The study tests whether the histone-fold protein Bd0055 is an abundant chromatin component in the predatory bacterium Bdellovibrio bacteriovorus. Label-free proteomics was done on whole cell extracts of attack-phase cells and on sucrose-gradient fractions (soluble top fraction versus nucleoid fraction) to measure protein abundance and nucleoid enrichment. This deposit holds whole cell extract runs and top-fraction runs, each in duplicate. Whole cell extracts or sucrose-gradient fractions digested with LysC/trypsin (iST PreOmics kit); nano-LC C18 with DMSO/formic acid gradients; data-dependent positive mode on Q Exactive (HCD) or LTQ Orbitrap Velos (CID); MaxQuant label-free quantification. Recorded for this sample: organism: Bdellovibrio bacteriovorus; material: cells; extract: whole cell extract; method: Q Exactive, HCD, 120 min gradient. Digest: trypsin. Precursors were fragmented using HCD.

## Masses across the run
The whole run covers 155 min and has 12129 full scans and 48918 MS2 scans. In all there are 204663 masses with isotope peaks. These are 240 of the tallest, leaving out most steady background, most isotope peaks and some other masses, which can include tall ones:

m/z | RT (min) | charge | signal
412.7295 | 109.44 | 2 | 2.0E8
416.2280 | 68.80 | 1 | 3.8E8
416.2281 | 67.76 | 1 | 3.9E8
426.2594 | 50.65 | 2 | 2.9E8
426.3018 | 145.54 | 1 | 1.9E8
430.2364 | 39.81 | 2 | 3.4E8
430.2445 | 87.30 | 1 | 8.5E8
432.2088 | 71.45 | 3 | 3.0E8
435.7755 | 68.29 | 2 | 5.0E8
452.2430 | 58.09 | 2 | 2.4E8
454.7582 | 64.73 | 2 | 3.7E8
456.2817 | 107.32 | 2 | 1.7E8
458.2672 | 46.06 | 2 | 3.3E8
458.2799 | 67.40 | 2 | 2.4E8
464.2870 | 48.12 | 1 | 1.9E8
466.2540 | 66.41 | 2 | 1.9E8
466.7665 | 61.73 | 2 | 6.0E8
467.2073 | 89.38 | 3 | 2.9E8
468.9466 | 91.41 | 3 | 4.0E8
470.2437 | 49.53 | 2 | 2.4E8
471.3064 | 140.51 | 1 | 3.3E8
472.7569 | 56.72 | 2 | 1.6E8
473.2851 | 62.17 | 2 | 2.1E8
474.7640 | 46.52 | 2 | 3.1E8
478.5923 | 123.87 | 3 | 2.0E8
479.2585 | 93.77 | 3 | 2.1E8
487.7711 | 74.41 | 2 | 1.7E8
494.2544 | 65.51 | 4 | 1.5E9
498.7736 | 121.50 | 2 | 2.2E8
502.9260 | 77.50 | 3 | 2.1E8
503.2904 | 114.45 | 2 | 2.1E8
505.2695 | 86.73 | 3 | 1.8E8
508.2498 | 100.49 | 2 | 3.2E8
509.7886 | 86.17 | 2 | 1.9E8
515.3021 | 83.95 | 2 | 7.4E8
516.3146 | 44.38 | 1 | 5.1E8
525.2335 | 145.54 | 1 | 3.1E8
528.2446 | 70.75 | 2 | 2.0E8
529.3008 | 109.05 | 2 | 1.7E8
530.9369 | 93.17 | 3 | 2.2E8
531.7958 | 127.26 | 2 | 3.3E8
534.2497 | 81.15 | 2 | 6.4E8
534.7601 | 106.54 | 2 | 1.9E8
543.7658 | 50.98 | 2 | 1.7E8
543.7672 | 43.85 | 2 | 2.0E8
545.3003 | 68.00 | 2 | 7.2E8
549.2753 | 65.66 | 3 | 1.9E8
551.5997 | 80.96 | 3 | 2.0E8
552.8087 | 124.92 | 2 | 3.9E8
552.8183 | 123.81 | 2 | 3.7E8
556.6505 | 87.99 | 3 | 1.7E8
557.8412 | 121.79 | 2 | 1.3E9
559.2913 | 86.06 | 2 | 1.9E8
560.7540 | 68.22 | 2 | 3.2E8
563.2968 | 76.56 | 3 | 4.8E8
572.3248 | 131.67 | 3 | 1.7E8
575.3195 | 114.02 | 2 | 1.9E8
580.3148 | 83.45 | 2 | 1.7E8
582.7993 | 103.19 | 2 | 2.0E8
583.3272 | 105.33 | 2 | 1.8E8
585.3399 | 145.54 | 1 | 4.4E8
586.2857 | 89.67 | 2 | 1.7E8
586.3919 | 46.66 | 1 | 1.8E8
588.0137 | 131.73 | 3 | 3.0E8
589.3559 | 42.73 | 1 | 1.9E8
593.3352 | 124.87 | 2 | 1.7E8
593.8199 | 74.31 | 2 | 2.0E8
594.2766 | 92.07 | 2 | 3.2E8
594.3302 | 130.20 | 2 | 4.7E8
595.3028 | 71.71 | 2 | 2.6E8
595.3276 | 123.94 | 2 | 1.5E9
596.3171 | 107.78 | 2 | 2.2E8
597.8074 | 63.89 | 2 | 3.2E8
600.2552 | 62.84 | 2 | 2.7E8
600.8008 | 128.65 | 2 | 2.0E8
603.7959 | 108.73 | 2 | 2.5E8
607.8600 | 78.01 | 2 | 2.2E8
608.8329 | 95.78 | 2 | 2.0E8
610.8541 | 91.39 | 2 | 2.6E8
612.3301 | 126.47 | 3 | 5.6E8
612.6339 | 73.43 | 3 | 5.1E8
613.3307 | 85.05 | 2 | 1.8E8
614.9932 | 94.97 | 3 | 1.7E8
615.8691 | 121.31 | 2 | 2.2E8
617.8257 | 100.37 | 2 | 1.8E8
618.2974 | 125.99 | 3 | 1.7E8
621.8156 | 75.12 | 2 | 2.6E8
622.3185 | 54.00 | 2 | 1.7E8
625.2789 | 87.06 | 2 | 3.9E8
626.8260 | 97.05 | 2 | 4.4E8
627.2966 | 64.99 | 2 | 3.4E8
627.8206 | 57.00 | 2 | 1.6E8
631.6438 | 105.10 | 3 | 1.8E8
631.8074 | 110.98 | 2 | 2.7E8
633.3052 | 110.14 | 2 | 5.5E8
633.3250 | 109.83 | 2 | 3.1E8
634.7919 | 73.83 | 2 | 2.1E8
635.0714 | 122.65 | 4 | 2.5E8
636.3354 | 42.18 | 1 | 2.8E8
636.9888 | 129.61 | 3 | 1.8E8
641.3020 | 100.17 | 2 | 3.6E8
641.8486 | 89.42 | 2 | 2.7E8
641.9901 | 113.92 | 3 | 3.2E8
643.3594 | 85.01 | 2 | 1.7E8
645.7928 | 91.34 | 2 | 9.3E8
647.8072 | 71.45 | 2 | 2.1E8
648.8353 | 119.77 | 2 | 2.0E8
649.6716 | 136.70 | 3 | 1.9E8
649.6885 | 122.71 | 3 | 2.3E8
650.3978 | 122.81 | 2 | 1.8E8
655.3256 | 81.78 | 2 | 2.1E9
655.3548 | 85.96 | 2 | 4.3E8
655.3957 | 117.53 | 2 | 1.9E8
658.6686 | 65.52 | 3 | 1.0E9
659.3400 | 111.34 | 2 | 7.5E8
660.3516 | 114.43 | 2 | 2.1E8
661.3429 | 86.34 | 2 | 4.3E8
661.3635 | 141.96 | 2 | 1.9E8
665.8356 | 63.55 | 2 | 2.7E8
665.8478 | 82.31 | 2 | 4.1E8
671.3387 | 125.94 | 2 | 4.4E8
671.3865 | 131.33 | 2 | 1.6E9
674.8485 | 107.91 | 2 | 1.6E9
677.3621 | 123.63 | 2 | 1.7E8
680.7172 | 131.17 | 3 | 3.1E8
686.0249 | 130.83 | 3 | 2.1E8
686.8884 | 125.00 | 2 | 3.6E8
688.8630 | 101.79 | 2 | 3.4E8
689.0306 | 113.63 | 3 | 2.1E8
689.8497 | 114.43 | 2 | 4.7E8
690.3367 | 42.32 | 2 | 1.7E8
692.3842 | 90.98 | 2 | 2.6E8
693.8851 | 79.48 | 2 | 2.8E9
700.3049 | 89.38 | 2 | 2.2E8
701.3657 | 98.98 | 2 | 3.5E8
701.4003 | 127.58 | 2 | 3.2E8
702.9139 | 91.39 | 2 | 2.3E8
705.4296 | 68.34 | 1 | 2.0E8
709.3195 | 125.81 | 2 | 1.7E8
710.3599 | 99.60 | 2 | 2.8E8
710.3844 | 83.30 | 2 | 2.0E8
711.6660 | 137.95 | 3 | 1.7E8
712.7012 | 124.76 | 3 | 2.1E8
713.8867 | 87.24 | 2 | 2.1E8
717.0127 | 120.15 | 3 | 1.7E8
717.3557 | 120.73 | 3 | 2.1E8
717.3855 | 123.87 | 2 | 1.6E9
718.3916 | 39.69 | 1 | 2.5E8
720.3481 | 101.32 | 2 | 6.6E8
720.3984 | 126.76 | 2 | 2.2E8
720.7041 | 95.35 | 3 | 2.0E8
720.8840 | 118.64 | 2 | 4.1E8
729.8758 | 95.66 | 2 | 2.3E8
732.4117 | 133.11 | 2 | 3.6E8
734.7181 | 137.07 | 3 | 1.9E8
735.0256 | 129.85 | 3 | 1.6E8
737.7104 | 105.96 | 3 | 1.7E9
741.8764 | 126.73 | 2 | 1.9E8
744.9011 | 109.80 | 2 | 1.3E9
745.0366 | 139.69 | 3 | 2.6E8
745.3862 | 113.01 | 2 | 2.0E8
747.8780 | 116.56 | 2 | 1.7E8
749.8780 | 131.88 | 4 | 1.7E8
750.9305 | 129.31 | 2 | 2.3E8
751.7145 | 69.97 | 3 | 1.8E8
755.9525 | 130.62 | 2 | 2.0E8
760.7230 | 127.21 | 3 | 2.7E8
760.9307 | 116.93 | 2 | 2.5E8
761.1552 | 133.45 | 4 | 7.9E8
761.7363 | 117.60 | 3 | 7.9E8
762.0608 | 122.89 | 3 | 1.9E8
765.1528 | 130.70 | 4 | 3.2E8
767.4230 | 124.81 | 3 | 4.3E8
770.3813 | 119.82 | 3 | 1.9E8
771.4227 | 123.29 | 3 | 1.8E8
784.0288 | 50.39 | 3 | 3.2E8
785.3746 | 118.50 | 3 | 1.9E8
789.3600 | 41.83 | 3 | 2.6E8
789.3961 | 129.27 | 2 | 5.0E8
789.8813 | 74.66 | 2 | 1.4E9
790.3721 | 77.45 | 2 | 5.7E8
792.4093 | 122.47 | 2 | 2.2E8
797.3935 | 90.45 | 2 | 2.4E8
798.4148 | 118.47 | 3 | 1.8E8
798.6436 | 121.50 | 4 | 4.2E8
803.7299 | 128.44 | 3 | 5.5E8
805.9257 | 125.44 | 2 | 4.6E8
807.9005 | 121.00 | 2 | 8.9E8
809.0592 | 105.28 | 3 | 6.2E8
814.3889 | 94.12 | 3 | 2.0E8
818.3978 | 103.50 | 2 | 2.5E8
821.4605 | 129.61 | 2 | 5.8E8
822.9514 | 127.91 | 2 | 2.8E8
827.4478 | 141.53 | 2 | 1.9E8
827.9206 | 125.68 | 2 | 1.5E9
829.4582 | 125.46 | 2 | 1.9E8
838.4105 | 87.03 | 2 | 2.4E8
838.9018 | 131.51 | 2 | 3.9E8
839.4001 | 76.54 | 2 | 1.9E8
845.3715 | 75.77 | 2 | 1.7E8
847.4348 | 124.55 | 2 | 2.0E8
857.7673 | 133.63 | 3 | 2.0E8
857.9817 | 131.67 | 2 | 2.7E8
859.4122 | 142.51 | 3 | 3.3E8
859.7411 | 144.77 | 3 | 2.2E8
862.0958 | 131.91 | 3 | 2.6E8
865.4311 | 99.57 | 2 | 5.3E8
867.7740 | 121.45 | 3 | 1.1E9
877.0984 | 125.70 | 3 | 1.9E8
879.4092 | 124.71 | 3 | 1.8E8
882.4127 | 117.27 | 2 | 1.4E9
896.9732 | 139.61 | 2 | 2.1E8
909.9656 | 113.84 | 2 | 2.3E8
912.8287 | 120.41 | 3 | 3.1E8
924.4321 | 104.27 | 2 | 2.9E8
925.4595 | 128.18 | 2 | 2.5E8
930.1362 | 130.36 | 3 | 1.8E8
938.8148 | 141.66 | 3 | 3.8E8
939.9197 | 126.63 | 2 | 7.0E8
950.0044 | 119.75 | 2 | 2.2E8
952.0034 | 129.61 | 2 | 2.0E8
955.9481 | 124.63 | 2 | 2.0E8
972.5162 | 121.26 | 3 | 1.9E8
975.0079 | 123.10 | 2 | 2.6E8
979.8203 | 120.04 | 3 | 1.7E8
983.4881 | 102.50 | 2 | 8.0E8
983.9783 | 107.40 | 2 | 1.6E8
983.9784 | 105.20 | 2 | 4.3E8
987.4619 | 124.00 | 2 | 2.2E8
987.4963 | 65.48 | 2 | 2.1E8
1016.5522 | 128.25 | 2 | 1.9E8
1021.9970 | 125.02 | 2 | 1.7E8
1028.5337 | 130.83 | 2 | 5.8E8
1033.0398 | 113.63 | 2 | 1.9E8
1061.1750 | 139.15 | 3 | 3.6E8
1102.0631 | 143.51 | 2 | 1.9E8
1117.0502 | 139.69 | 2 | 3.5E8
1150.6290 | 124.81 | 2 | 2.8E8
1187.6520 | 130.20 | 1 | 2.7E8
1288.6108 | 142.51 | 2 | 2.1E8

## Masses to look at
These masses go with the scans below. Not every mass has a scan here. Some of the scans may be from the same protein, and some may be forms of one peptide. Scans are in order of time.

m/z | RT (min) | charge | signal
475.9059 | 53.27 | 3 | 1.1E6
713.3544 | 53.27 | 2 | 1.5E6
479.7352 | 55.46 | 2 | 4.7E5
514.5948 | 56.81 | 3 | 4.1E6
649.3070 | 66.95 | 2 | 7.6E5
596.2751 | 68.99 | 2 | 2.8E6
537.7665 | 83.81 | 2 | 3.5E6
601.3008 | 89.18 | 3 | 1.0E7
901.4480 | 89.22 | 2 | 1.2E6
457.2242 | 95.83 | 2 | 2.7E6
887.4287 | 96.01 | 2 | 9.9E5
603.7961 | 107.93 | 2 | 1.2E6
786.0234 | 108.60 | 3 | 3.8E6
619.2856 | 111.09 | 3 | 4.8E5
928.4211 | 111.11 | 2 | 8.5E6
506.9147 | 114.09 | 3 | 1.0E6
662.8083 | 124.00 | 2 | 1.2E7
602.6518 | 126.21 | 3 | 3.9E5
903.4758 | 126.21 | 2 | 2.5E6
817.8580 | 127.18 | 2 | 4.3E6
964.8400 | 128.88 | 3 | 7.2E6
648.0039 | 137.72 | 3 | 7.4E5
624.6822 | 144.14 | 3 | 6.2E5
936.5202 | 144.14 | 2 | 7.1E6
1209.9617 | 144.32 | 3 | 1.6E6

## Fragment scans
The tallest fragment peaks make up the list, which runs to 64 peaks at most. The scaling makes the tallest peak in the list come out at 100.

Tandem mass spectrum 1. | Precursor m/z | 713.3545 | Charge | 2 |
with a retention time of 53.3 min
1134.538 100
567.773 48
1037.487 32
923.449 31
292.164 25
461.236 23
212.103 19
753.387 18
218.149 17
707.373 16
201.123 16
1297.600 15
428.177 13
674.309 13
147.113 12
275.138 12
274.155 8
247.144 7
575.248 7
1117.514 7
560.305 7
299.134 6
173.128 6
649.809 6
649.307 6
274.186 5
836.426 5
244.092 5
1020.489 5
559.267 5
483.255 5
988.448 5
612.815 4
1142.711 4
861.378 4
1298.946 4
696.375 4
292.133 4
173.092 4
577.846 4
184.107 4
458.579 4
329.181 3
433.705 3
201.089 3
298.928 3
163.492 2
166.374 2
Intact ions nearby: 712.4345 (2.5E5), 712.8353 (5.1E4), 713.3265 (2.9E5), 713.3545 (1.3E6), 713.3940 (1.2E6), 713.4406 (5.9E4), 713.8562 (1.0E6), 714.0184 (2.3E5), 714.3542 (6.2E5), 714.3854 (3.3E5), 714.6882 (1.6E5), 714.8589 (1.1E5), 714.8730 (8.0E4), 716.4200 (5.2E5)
Interpretation: KYPNSEFVNEAK (very strong, 99%)
Source protein: Competence protein ComL (comL, Q6MRG1)
Assignments: {"y10": 1134.538, "y10²⁺": 567.773, "y9": 1037.487, "y8": 923.449, "b2": 292.164, "y4": 461.236, "int PN": 212.103, "y2": 218.149, "y6": 707.373, "y2-NH3": 201.123, "y11": 1297.600, "int PNSE": 428.177, "int PNSEFV": 674.309, "y1": 147.113, "b2-NH3": 275.138, "b2-H2O": 274.155, "int FV": 247.144, "int PNSEF": 575.248, "y10-NH3": 1117.514, "y5": 560.305, "int PNS": 299.134, "y11²⁺ isotope": 649.809, "y11²⁺": 649.307, "y7": 836.426, "int NE": 244.092, "y10-NH3²⁺": 559.267, "int PN-CO": 184.107, "y3-H2O": 329.181, "b7²⁺": 433.705}

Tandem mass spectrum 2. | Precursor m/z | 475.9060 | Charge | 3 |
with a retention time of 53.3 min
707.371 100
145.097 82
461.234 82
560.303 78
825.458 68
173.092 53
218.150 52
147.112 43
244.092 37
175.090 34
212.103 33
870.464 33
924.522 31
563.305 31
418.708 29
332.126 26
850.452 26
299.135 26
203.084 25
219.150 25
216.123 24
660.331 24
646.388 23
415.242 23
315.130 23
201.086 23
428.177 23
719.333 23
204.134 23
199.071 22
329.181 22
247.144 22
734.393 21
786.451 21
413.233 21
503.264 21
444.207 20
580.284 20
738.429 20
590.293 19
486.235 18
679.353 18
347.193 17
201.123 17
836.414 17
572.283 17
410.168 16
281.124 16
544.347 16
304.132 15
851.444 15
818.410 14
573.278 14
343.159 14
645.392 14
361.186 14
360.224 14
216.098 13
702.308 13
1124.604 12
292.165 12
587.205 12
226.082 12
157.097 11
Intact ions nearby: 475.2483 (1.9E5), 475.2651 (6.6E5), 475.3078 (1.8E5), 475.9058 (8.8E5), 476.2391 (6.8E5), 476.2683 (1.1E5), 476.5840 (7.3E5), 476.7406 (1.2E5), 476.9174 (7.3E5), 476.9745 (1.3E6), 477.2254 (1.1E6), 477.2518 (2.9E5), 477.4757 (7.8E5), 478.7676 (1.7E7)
The same neutral mass as scan 1, at another charge and at about the same time. The peaks in common include that scan's b2, y1, y2, y4, y5, y6 and y7.
Interpretation: KYPNSEFVNEAK (very strong, 99%)
Source protein: Competence protein ComL (comL, Q6MRG1)
Assignments: {"y6": 707.371, "y4": 461.234, "y5": 560.303, "y2": 218.150, "y1": 147.112, "y7²⁺": 418.708, "int PNS": 299.135, "int NEA": 315.130, "int PNSE": 428.177, "b6": 719.333, "y3-H2O": 329.181, "b4": 503.264, "y4-NH3": 444.207, "b5": 590.293, "b4-NH3": 486.235, "y3": 347.193, "y2-NH3": 201.123, "y7": 836.414, "b5-H2O": 572.283, "int PNS-H2O": 281.124, "y7-H2O": 818.410, "int VNE": 343.159, "int FVN": 361.186, "b6-NH3": 702.308, "b2": 292.165}

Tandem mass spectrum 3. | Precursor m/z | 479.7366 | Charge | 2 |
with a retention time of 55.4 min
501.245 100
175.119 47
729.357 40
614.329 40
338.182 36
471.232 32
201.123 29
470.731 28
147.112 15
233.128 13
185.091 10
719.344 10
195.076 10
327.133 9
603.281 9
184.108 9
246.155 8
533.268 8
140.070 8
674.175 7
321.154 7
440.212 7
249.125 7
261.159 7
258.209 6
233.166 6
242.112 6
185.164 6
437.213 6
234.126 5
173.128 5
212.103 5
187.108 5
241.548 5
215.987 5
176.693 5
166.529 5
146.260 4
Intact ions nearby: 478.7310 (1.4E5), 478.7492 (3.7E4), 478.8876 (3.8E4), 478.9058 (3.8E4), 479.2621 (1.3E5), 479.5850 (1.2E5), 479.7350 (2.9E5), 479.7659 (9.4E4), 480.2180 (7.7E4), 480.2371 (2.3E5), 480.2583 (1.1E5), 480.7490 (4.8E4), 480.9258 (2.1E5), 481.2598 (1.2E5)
Interpretation: QTDIYYR (very strong, 99%)
Source protein: Ribosomal subunit interface protein (AZI86_04905, A0A150WQB8)
Assignments: {"y3": 501.245, "y1": 175.119, "y5": 729.357, "y4": 614.329, "y2": 338.182, "precursor-H2O²⁺ isotope": 471.232, "precursor-H2O²⁺": 470.731, "b3-H2O": 327.133, "b5-H2O": 603.281, "y2-NH3": 321.154, "b4-H2O": 440.212, "b2-H2O": 212.103}

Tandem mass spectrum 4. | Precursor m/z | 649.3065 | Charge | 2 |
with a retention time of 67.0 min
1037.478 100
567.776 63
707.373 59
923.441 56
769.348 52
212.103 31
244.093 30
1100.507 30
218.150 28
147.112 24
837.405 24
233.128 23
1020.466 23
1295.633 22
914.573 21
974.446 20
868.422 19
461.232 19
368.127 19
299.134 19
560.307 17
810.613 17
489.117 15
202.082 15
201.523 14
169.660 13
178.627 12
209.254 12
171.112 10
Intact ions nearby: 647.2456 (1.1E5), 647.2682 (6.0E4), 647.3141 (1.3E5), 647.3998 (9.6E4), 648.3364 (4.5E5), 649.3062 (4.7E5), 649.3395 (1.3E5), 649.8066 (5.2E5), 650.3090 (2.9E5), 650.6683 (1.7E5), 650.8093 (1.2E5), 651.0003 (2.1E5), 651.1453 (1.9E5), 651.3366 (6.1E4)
Compared with scan 1, the neutral mass is about 128.10 Da lighter. Shared peaks include that scan's y1, y2, y4, y5, y6, y8, y9 and y10²⁺.
Interpretation: YPNSEFVNEAK (very strong, 99%)
Source protein: Competence protein ComL (comL, Q6MRG1)
Assignments: {"y9": 1037.478, "y10²⁺": 567.776, "y6": 707.373, "y8": 923.441, "int PN": 212.103, "int NE": 244.093, "y2": 218.150, "y1": 147.112, "a2": 233.128, "y9-NH3": 1020.466, "y4": 461.232, "int PNS": 299.134, "y5": 560.307, "int NS": 202.082}

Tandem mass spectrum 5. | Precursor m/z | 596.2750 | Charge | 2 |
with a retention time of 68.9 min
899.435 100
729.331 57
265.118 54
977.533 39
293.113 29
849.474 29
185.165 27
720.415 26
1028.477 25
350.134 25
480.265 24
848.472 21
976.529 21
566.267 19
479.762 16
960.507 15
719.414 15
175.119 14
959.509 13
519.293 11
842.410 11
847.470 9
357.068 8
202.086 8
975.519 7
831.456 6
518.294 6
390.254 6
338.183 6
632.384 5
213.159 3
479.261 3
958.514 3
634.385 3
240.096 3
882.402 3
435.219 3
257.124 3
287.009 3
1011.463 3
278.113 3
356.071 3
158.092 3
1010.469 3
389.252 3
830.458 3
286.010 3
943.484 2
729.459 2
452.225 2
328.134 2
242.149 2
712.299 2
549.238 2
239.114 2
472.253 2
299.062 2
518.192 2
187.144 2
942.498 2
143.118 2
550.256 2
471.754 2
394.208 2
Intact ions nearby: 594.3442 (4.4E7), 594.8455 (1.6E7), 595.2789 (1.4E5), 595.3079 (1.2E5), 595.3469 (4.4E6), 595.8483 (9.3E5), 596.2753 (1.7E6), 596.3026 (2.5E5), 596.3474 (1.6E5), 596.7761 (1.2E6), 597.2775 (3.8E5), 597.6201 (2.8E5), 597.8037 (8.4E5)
Interpretation: YEGLYNNYR (very strong, 99%)
Source protein: Competence protein ComL (comL, Q6MRG1)
Assignments: {"y7": 899.435, "y5": 729.331, "a2": 265.118, "b2": 293.113, "y8": 1028.477, "b3": 350.134, "y4": 566.267, "y1": 175.119, "y6": 842.410, "y2": 338.183, "y7-NH3": 882.402, "int YN": 278.113, "y1-NH3": 158.092, "y8-H2O": 1010.469, "y3": 452.225, "y5-NH3": 712.299, "y4-NH3": 549.238}

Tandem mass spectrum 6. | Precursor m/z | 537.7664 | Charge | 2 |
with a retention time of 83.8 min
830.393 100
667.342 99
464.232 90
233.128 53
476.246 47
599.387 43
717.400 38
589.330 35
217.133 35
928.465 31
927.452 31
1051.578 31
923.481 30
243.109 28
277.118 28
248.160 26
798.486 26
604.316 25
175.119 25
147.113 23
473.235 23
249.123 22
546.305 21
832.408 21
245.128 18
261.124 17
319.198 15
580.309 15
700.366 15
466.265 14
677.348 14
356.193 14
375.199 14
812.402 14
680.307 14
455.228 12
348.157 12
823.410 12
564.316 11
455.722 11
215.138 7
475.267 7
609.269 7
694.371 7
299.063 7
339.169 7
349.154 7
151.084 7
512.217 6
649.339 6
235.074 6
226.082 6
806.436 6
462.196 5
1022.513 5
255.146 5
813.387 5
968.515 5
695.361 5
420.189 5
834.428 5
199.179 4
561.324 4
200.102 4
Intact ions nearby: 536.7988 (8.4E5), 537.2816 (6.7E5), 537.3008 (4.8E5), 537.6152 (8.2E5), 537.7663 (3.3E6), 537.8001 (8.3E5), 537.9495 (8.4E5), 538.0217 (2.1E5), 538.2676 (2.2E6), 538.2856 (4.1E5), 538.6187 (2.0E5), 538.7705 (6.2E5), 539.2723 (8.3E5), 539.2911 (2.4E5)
Interpretation: FPYSNFATK (very strong, 99%)
Source protein: Competence protein ComL (comL, Q6MRG1)
Assignments: {"y6": 667.342, "y8²⁺": 464.232, "int PY-CO": 233.128, "a2": 217.133, "y8": 927.452, "y2": 248.160, "y1": 147.113, "b2": 245.128, "int PY": 261.124, "y3": 319.198, "y5": 580.309, "y4": 466.265, "y7-H2O": 812.402, "int PYSNFA": 680.307, "y8-H2O²⁺": 455.228, "int PYS": 348.157, "y8-NH3²⁺": 455.722, "b5": 609.269, "int YSNF": 512.217, "int PYSN": 462.196, "y7-NH3": 813.387, "int SNFA": 420.189}
Probable co-eluting peptide: EILHAMQAQITAER (3+), giving y1 175.119, y3 375.199, y4 476.246, b5 564.316, y5 589.330, b7 823.410, b9 1022.513

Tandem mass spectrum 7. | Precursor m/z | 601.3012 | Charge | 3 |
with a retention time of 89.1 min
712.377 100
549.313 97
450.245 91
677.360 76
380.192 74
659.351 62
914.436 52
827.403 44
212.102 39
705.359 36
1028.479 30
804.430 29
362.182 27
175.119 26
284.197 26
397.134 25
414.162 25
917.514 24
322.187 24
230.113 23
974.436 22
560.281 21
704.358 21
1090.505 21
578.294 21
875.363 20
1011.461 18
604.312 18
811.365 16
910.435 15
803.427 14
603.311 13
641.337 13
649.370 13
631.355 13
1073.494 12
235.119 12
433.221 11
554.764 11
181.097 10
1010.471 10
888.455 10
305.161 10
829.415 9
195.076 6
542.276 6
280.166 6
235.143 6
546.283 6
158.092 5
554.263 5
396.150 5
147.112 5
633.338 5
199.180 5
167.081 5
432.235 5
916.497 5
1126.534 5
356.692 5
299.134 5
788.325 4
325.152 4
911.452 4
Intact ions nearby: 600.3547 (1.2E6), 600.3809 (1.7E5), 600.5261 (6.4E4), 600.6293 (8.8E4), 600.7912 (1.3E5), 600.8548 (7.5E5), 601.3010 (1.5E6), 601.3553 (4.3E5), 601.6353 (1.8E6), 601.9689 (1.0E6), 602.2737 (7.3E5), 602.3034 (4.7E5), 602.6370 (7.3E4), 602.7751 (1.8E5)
Interpretation: ELHPTVPNSDYVQFR (very strong, 99%)
Source protein: Competence protein ComL (comL, Q6MRG1)
Assignments: {"y5": 712.377, "y4": 549.313, "y3": 450.245, "b6": 677.360, "b3": 380.192, "b6-H2O": 659.351, "y7": 914.436, "y6": 827.403, "int PN": 212.102, "y8": 1028.479, "b3-H2O": 362.182, "y1": 175.119, "int PNSD": 414.162, "y2": 322.187, "b5-H2O": 560.281, "b10": 1090.505, "b5": 578.294, "a6": 649.370, "b10-NH3": 1073.494, "int HP": 235.119, "y3-NH3": 433.221, "y8-H2O": 1010.471, "b8": 888.455, "y2-NH3": 305.161, "y1-NH3": 158.092, "y9-H2O²⁺": 554.263, "y3-H2O": 432.235, "y5²⁺": 356.692, "int PNS": 299.134}

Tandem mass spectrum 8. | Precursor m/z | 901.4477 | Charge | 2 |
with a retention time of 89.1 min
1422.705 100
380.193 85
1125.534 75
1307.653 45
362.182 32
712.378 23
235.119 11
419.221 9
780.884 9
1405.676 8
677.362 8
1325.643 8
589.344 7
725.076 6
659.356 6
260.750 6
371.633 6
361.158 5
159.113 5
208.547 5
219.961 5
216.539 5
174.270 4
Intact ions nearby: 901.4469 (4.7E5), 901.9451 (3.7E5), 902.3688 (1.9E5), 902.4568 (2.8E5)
The same neutral mass as scan 7, in a different charge state and at about the same time. Shared peaks include scan 7's b3, b6 and y5.
Interpretation: ELHPTVPNSDYVQFR (strong, 90%)
Source protein: Competence protein ComL (comL, Q6MRG1)
Assignments: {"y12": 1422.705, "b3": 380.193, "y9": 1125.534, "b3-H2O": 362.182, "y5": 712.378, "int HP": 235.119, "y12-NH3": 1405.676, "b6": 677.362, "y11": 1325.643, "b6-H2O": 659.356}

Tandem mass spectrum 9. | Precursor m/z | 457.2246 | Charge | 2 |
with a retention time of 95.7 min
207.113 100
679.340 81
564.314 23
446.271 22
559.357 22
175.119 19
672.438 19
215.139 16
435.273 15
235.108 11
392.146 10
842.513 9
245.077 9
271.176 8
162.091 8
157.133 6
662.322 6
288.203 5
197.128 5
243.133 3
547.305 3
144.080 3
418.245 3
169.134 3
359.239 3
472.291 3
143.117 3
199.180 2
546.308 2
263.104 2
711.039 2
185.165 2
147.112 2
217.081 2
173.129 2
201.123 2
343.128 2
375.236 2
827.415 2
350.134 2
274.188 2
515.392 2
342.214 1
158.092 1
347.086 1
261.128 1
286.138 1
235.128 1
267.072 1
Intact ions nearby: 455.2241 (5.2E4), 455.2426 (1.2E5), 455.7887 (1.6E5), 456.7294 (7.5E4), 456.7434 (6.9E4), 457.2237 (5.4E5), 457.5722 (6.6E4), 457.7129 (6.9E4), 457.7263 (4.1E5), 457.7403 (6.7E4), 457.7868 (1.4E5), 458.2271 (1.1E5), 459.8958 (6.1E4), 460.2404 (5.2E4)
Interpretation: SFDEFIR (very strong, 99%)
Source protein: Phosphatidate phosphatase APP1 catalytic domain-containing protein (Bd1034, Q6MP33)
Assignments: {"a2": 207.113, "y5": 679.340, "y4": 564.314, "y1": 175.119, "y3": 435.273, "b2": 235.108, "int FDE": 392.146, "int DE": 245.077, "y2-NH3": 271.176, "y2": 288.203, "y3-NH3": 418.245, "y4-H2O": 546.308, "int FD": 263.104, "int DE-CO": 217.081, "b3": 350.134, "y1-NH3": 158.092}
Probable co-eluting peptide: EIIISALR (2+), giving b2 243.133, y3 359.239, y4 446.271, y5 559.357, y6 672.438

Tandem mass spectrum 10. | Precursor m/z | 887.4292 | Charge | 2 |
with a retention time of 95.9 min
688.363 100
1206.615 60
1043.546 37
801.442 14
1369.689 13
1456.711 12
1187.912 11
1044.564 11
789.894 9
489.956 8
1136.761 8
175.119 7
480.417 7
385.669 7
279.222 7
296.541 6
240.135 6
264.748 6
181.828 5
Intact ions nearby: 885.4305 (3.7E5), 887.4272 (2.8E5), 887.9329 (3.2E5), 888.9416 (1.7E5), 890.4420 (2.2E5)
Interpretation: IGM(+15.99)SYYNQLPSTIDR (very strong, 99%)
Source protein: Competence protein ComL (comL, Q6MRG1)
Assignments: {"y6": 688.363, "y10": 1206.615, "y9": 1043.546, "y7": 801.442, "y11": 1369.689, "y12": 1456.711, "y1": 175.119}

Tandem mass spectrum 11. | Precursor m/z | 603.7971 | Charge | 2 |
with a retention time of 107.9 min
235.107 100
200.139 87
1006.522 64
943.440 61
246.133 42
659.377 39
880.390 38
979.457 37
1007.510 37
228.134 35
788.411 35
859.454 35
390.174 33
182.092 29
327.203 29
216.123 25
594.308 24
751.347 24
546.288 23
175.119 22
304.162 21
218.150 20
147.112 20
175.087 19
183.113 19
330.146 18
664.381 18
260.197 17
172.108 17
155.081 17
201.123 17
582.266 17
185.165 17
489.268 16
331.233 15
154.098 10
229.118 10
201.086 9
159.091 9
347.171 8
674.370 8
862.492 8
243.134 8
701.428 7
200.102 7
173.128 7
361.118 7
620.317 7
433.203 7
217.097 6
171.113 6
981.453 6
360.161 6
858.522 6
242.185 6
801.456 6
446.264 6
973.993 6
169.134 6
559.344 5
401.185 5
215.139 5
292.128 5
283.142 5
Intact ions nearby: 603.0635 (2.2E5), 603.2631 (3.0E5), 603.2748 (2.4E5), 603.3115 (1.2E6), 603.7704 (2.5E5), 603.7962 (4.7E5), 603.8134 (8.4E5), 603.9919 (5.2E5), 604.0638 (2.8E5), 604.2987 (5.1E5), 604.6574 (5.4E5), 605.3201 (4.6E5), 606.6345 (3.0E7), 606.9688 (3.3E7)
Interpretation: NLVEMMGGDIK (very strong, 99%)
Source protein: histidine kinase (Bd3779, Q6MGY7)
Assignments: {"a2": 200.139, "y8": 880.390, "y9": 979.457, "b2": 228.134, "b3": 327.203, "y7": 751.347, "y1": 147.112, "y2": 260.197, "y5": 489.268, "int MGGD": 361.118, "y6": 620.317, "int VEM": 360.161, "y2-H2O": 242.185}
Probable co-eluting peptide: QAFAELLEER (2+), giving y1 175.119, b2 200.102, y2 304.162, b3 347.171, y3 433.203, y4 546.288, y6 788.411, y7 859.454, y8 1006.522

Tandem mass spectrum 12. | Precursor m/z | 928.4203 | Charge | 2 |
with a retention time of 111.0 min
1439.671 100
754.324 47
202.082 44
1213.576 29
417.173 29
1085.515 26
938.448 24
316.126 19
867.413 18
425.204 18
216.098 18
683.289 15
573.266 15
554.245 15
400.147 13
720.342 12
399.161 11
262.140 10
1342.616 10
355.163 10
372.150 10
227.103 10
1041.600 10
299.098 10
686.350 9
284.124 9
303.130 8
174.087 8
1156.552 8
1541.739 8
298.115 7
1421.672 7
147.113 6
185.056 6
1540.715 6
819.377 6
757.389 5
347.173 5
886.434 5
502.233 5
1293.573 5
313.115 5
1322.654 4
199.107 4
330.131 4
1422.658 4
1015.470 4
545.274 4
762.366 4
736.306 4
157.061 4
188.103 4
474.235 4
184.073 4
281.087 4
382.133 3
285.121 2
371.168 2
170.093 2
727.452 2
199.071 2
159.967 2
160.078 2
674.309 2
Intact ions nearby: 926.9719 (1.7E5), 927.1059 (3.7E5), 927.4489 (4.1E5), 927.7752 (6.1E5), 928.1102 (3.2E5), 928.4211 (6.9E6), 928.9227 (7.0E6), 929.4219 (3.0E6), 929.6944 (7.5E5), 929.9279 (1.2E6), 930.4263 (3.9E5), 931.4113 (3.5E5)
Interpretation: NSNTPEGAFAIAEEYDK (very strong, 99%)
Source protein: Competence protein ComL (comL, Q6MRG1)
Assignments: {"y13": 1439.671, "y6": 754.324, "b2": 202.082, "y11": 1213.576, "b4": 417.173, "y9": 1085.515, "y8": 938.448, "b3": 316.126, "y7": 867.413, "y3": 425.204, "int NT": 216.098, "y5": 683.289, "int PEGAFA": 573.266, "y4": 554.245, "b4-NH3": 400.147, "y13²⁺": 720.342, "b4-H2O": 399.161, "y2": 262.140, "y12": 1342.616, "int PEGA": 355.163, "int PE": 227.103, "b3-NH3": 299.098, "int PEG": 284.124, "int SNT": 303.130, "a2": 174.087, "y10": 1156.552, "b3-H2O": 298.115, "y13-H2O": 1421.672, "y1": 147.113, "b2-NH3": 185.056, "y14": 1540.715, "y15-NH3²⁺": 819.377, "int GAFA": 347.173, "int PEGAF": 502.233, "int TP": 199.107, "int AEE": 330.131, "int NT-CO": 188.103, "b2-H2O": 184.073, "int SNT-H2O": 285.121}

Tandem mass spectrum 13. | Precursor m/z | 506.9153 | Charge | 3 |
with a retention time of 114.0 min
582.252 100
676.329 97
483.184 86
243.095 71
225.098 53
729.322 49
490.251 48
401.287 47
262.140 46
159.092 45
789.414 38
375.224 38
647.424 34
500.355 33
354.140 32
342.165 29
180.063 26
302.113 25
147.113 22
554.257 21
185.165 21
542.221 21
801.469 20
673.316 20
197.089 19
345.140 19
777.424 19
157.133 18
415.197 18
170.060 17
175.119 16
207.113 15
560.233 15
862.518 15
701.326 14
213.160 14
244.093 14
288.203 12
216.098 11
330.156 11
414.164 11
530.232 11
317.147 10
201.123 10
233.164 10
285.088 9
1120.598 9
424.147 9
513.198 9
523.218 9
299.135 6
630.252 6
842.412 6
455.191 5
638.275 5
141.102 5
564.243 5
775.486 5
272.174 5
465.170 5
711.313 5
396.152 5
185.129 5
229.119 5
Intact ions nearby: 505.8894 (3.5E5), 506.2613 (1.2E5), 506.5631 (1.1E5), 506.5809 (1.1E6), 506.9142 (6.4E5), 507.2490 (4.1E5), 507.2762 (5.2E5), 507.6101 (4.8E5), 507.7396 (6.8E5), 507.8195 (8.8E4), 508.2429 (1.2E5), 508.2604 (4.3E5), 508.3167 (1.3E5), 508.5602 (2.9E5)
Interpretation: SHEEVFLWDLDK as its M+1 isotope (strong, 95%)
Source protein: Phosphatidate phosphatase APP1 catalytic domain-containing protein (Bd1034, Q6MP33)
Assignments: {"b5": 582.252, "y5": 676.329, "b4": 483.184, "b2": 225.098, "b6": 729.322, "y4": 490.251, "y2": 262.140, "immonium W": 159.092, "y6": 789.414, "y3": 375.224, "b3": 354.140, "int WD": 302.113, "y1": 147.113, "a5": 554.257, "int LWD": 415.197, "a6": 701.326, "y5-NH3²⁺": 330.156, "int EV-CO": 201.123, "b7": 842.412, "a4": 455.191, "b5-H2O": 564.243, "b4-H2O": 465.170, "b6-H2O": 711.313, "int HEE": 396.152, "int EV": 229.119}

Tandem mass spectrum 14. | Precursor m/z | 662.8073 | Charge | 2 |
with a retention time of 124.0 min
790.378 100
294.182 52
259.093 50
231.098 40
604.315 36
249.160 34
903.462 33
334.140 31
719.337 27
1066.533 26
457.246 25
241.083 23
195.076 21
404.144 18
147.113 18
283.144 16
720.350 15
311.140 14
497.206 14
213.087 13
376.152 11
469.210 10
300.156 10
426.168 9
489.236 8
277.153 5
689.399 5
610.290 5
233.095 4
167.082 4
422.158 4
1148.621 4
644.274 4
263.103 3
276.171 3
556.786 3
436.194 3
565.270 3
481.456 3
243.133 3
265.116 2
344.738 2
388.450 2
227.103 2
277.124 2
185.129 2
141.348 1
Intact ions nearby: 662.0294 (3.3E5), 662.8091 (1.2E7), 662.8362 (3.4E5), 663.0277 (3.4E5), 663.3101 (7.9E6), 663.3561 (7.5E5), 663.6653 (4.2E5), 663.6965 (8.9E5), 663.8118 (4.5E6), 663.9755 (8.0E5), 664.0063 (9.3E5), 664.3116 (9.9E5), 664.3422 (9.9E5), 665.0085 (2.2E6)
Interpretation: EEYIADFYFK (very strong, 99%)
Source protein: Competence protein ComL (comL, Q6MRG1)
Assignments: {"y6": 790.378, "y2": 294.182, "b2": 259.093, "a2": 231.098, "y4": 604.315, "y7": 903.462, "int ADF": 334.140, "y5": 719.337, "y8": 1066.533, "y3": 457.246, "b2-H2O": 241.083, "b3-H2O": 404.144, "y1": 147.113, "int FY-CO": 283.144, "int FY": 311.140, "int ADFY": 497.206, "int IAD": 300.156, "int DFY": 426.168, "y2-NH3": 277.153, "b3": 422.158, "int DF": 263.103, "y2-H2O": 276.171, "int IA": 185.129}

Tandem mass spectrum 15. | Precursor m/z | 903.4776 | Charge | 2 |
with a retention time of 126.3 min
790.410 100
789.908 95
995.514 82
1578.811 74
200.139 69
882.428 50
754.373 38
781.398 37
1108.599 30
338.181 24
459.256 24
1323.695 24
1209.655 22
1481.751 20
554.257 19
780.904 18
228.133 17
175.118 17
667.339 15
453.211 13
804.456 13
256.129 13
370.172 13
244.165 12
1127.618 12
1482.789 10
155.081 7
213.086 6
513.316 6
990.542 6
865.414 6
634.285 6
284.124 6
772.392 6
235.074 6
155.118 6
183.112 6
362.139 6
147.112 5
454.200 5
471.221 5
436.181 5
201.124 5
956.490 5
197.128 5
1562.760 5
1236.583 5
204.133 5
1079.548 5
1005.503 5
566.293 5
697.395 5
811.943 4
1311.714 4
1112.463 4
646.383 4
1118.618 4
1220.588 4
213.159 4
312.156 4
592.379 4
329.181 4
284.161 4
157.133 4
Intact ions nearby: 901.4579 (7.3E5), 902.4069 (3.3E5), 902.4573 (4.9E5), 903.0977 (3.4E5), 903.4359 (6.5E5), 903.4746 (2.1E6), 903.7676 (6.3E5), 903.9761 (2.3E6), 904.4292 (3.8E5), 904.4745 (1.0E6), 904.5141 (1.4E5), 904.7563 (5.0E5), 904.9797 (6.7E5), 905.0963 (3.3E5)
Interpretation: NIPGTNTLLQSLSEYR (very strong, 99%)
Source protein: Phosphatidate phosphatase APP1 catalytic domain-containing protein (Bd1034, Q6MP33)
Assignments: {"y14²⁺ isotope": 790.410, "y14²⁺": 789.908, "y8": 995.514, "y14": 1578.811, "a2": 200.139, "y7": 882.428, "y6": 754.373, "y14-NH3²⁺": 781.398, "y9": 1108.599, "y2": 338.181, "y11": 1323.695, "y10": 1209.655, "y13": 1481.751, "y4": 554.257, "y14-H2O²⁺": 780.904, "b2": 228.133, "y1": 175.118, "y5": 667.339, "int PGT": 256.129, "int PGTN": 370.172, "int PG": 155.081, "y7-NH3": 865.414, "int SL-H2O": 183.112, "int PGTNT": 471.221, "int SL": 201.124, "int NTL": 329.181}

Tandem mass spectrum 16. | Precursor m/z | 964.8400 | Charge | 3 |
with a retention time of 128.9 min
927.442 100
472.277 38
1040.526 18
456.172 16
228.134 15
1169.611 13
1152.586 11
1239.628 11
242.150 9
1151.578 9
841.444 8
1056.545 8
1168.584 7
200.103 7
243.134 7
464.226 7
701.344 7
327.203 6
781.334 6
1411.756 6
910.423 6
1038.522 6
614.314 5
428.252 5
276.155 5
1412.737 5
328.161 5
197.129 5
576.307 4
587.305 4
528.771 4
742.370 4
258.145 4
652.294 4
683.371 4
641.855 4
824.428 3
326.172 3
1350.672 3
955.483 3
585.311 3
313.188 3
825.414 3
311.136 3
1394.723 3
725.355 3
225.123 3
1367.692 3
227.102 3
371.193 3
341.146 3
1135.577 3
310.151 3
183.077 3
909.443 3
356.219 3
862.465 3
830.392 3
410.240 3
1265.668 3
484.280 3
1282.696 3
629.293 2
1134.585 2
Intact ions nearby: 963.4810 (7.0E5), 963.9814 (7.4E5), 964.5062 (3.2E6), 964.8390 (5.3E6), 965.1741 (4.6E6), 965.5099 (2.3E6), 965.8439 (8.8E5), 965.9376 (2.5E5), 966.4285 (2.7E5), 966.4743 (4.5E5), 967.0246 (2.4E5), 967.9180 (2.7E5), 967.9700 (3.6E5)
Interpretation: LNVTGEQVNTILELQAQIPENDPVEK as its M+1 isotope (very strong, 99%)
Source protein: Phosphatidate phosphatase APP1 catalytic domain-containing protein (Bd1034, Q6MP33)
Assignments: {"y8": 927.442, "y4": 472.277, "y9": 1040.526, "int PEND": 456.172, "b2": 228.134, "b11": 1169.611, "b11-NH3": 1152.586, "y11": 1239.628, "int LQ": 242.150, "b8": 841.444, "b10": 1056.545, "y10": 1168.584, "int QA": 200.103, "int LE": 243.134, "y8²⁺": 464.226, "y6": 701.344, "b3": 327.203, "b13": 1411.756, "y8-NH3": 910.423, "b10-H2O": 1038.522, "b6": 614.314, "b4": 428.252, "y2": 276.155, "int QAQ": 328.161, "int PV": 197.129, "y5": 587.305, "b7": 742.370, "y2-H2O": 258.145, "int PENDPV": 652.294, "b8-NH3": 824.428, "int PVE": 326.172, "y12-NH3": 1350.672, "b9": 955.483, "int LQA": 313.188, "b13-NH3": 1394.723, "b7-NH3": 725.355, "int LE-H2O": 225.123, "y12": 1367.692, "int PE": 227.102, "int ELQ": 371.193, "int PEN": 341.146, "y8-H2O": 909.443, "int ILE": 356.219, "y7": 830.392, "b4-H2O": 410.240, "b12-NH3": 1265.668, "int LELQ": 484.280, "b12": 1282.696}

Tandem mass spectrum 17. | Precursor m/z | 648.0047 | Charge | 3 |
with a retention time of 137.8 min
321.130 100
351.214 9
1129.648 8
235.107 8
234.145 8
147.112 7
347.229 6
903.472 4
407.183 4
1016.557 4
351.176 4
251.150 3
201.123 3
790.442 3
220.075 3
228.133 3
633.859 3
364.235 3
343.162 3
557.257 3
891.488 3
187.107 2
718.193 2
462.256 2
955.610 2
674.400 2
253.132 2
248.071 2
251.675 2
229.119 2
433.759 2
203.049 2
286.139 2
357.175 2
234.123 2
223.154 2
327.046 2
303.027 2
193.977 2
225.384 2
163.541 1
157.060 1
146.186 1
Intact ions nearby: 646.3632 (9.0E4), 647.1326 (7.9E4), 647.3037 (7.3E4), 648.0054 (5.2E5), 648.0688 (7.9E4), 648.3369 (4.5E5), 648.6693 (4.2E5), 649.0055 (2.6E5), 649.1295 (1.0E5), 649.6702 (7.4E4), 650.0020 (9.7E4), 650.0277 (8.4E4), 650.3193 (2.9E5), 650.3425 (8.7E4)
Interpretation: C(+57.02)SDSLLHIINDVLDISK (very strong, 99%)
Source protein: histidine kinase (Bd3779, Q6MGY7)
Assignments: {"y10": 1129.648, "y2": 234.145, "y1": 147.112, "y3": 347.229, "y8": 903.472, "b7²⁺": 407.183, "y9": 1016.557, "y14²⁺": 790.442, "a2": 220.075, "y11²⁺": 633.859, "int LLH": 364.235, "int IND": 343.162, "y16²⁺": 891.488, "y4": 462.256, "y6": 674.400, "b2": 248.071}

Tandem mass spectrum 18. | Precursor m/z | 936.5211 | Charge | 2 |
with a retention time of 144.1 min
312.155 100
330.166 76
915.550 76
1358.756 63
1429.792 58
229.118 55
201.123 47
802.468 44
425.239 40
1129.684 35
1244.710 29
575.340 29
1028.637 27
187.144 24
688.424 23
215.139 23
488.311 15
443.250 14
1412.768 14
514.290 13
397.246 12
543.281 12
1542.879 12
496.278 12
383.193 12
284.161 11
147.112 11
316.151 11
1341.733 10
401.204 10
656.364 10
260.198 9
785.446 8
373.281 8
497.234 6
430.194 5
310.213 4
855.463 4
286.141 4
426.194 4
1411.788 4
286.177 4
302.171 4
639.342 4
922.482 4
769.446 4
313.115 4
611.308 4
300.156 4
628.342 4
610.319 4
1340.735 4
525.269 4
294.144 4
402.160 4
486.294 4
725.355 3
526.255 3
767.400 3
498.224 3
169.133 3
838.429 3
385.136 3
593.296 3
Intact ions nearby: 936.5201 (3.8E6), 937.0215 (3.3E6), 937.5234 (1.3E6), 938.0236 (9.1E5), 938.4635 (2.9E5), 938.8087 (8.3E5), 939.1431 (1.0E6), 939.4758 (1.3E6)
Interpretation: DLTLANDTILNLSDLIK (very strong, 99%)
Source protein: Competence protein ComL (comL, Q6MRG1)
Assignments: {"b3-H2O": 312.155, "b3": 330.166, "y8": 915.550, "y12": 1358.756, "y13": 1429.792, "b2": 229.118, "a2": 201.123, "y7": 802.468, "b4-H2O": 425.239, "y10": 1129.684, "y11": 1244.710, "y5": 575.340, "y9": 1028.637, "int LT-CO": 187.144, "y6": 688.424, "int LT": 215.139, "y4": 488.311, "b4": 443.250, "y13-NH3": 1412.768, "b5": 514.290, "y14": 1542.879, "b5-H2O": 496.278, "y1": 147.112, "int LSD": 316.151, "y12-NH3": 1341.733, "y2": 260.198, "y7-NH3": 785.446, "y3": 373.281, "int NLSD": 430.194, "y13-H2O": 1411.788, "int TLA": 286.177, "a3": 302.171, "b6-NH3": 611.308, "b6-H2O": 610.319, "y12-H2O": 1340.735, "int ANDT": 402.160, "a5": 486.294}

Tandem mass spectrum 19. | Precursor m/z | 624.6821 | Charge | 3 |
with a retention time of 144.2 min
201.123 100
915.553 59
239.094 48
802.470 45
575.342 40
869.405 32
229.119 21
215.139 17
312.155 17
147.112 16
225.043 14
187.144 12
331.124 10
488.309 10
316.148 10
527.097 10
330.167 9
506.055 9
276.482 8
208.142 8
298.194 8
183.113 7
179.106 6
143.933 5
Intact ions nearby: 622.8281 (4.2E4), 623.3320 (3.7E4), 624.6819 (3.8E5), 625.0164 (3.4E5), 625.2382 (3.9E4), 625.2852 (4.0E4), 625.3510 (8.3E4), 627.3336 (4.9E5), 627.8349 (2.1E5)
Same neutral mass as scan 18, in a different charge state and at about the same time. Recurring here: that scan's b2, b3, y1, y4, y5, y7 and y8.
Interpretation: DLTLANDTILNLSDLIK (very strong, 99%)
Source protein: Competence protein ComL (comL, Q6MRG1)
Assignments: {"a2": 201.123, "y8": 915.553, "y7": 802.470, "y5": 575.342, "b2": 229.119, "int LT": 215.139, "b3-H2O": 312.155, "y1": 147.112, "y3²⁺": 187.144, "int NDT": 331.124, "y4": 488.309, "int LSD": 316.148, "b3": 330.167}

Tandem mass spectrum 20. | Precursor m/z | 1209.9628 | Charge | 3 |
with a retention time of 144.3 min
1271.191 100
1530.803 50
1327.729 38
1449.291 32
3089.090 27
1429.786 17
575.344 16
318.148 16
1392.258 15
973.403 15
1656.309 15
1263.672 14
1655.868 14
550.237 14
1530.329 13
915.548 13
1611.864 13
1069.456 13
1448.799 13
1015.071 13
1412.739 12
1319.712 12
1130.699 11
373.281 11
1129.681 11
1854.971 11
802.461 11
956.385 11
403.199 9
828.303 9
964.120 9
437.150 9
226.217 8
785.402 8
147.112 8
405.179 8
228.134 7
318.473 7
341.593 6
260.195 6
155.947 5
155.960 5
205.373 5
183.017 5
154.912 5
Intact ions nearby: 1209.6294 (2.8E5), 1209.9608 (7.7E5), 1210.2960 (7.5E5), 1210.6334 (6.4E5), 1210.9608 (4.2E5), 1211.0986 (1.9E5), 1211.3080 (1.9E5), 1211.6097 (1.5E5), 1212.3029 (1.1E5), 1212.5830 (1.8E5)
Interpretation: IGM(+15.99)SYYNQLPSTIDRDLTLANDTILNLSDLIK as its M+1 isotope (strong, 90%)
Source protein: Competence protein ComL (comL, Q6MRG1)
Assignments: {"y23²⁺": 1271.191, "y24²⁺": 1327.729, "y26²⁺ isotope": 1449.291, "y13": 1429.786, "y5": 575.344, "b3": 318.148, "b8": 973.403, "b5-H2O": 550.237, "y27²⁺": 1530.329, "y8": 915.548, "y28²⁺": 1611.864, "b9-NH3": 1069.456, "y26²⁺": 1448.799, "y13-NH3": 1412.739, "y3": 373.281, "y10": 1129.681, "y7": 802.461, "b8-NH3": 956.385, "y1": 147.112, "b4": 405.179, "int LN": 228.134, "y2": 260.195}

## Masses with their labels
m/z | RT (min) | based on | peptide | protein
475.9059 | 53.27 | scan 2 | KYPNSEFVNEAK | comL
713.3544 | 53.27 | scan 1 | KYPNSEFVNEAK | comL
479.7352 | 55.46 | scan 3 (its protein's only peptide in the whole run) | QTDIYYR | Ribosomal subunit interface protein (A0A150WQB8) (rests on one peptide)
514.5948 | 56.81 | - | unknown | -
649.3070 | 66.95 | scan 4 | YPNSEFVNEAK | comL
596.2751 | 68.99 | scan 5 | YEGLYNNYR | comL
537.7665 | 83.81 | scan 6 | FPYSNFATK | comL
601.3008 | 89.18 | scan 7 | ELHPTVPNSDYVQFR | comL
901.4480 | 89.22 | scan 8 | ELHPTVPNSDYVQFR | comL
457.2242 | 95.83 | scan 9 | SFDEFIR | Phosphatidate phosphatase APP1 catalytic domain-containing protein (Q6MP33)
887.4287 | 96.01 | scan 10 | IGM(+15.99)SYYNQLPSTIDR | comL
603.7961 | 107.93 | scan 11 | NLVEMMGGDIK | histidine kinase (Q6MGY7)
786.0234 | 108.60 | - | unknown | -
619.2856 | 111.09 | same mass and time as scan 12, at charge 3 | NSNTPEGAFAIAEEYDK | comL
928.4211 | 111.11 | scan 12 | NSNTPEGAFAIAEEYDK | comL
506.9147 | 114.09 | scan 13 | SHEEVFLWDLDK as its M+1 isotope | Phosphatidate phosphatase APP1 catalytic domain-containing protein (Q6MP33)
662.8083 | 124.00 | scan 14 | EEYIADFYFK | comL
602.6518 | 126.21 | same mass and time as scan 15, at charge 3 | NIPGTNTLLQSLSEYR | Phosphatidate phosphatase APP1 catalytic domain-containing protein (Q6MP33)
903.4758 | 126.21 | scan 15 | NIPGTNTLLQSLSEYR | Phosphatidate phosphatase APP1 catalytic domain-containing protein (Q6MP33)
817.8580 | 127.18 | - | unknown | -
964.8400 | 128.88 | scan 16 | LNVTGEQVNTILELQAQIPENDPVEK as its M+1 isotope | Phosphatidate phosphatase APP1 catalytic domain-containing protein (Q6MP33)
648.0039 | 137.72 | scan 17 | C(+57.02)SDSLLHIINDVLDISK | histidine kinase (Q6MGY7)
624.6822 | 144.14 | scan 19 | DLTLANDTILNLSDLIK | comL
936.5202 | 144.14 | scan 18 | DLTLANDTILNLSDLIK | comL
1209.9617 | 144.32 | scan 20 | IGM(+15.99)SYYNQLPSTIDRDLTLANDTILNLSDLIK as its M+1 isotope | comL

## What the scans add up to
- Scans 1, 2, 4, 5, 6, 7, 8, 10, 12, 14, 18, 19 and 20: 10 peptides of Competence protein ComL (comL, Q6MRG1). These scans cover residues 26-42, 60-68, 95-153, 167-176 and 187-195 of its 245 residues.
- Scans 9, 13, 15 and 16: 4 peptides of Phosphatidate phosphatase APP1 catalytic domain-containing protein (Bd1034, Q6MP33). These scans cover residues 27-38, 64-79, 196-221 and 287-293 of its 358 residues.
- Scans 11 and 17: 2 peptides of histidine kinase (Bd3779, Q6MGY7). These scans cover residues 268-284 and 419-429 of its 449 residues.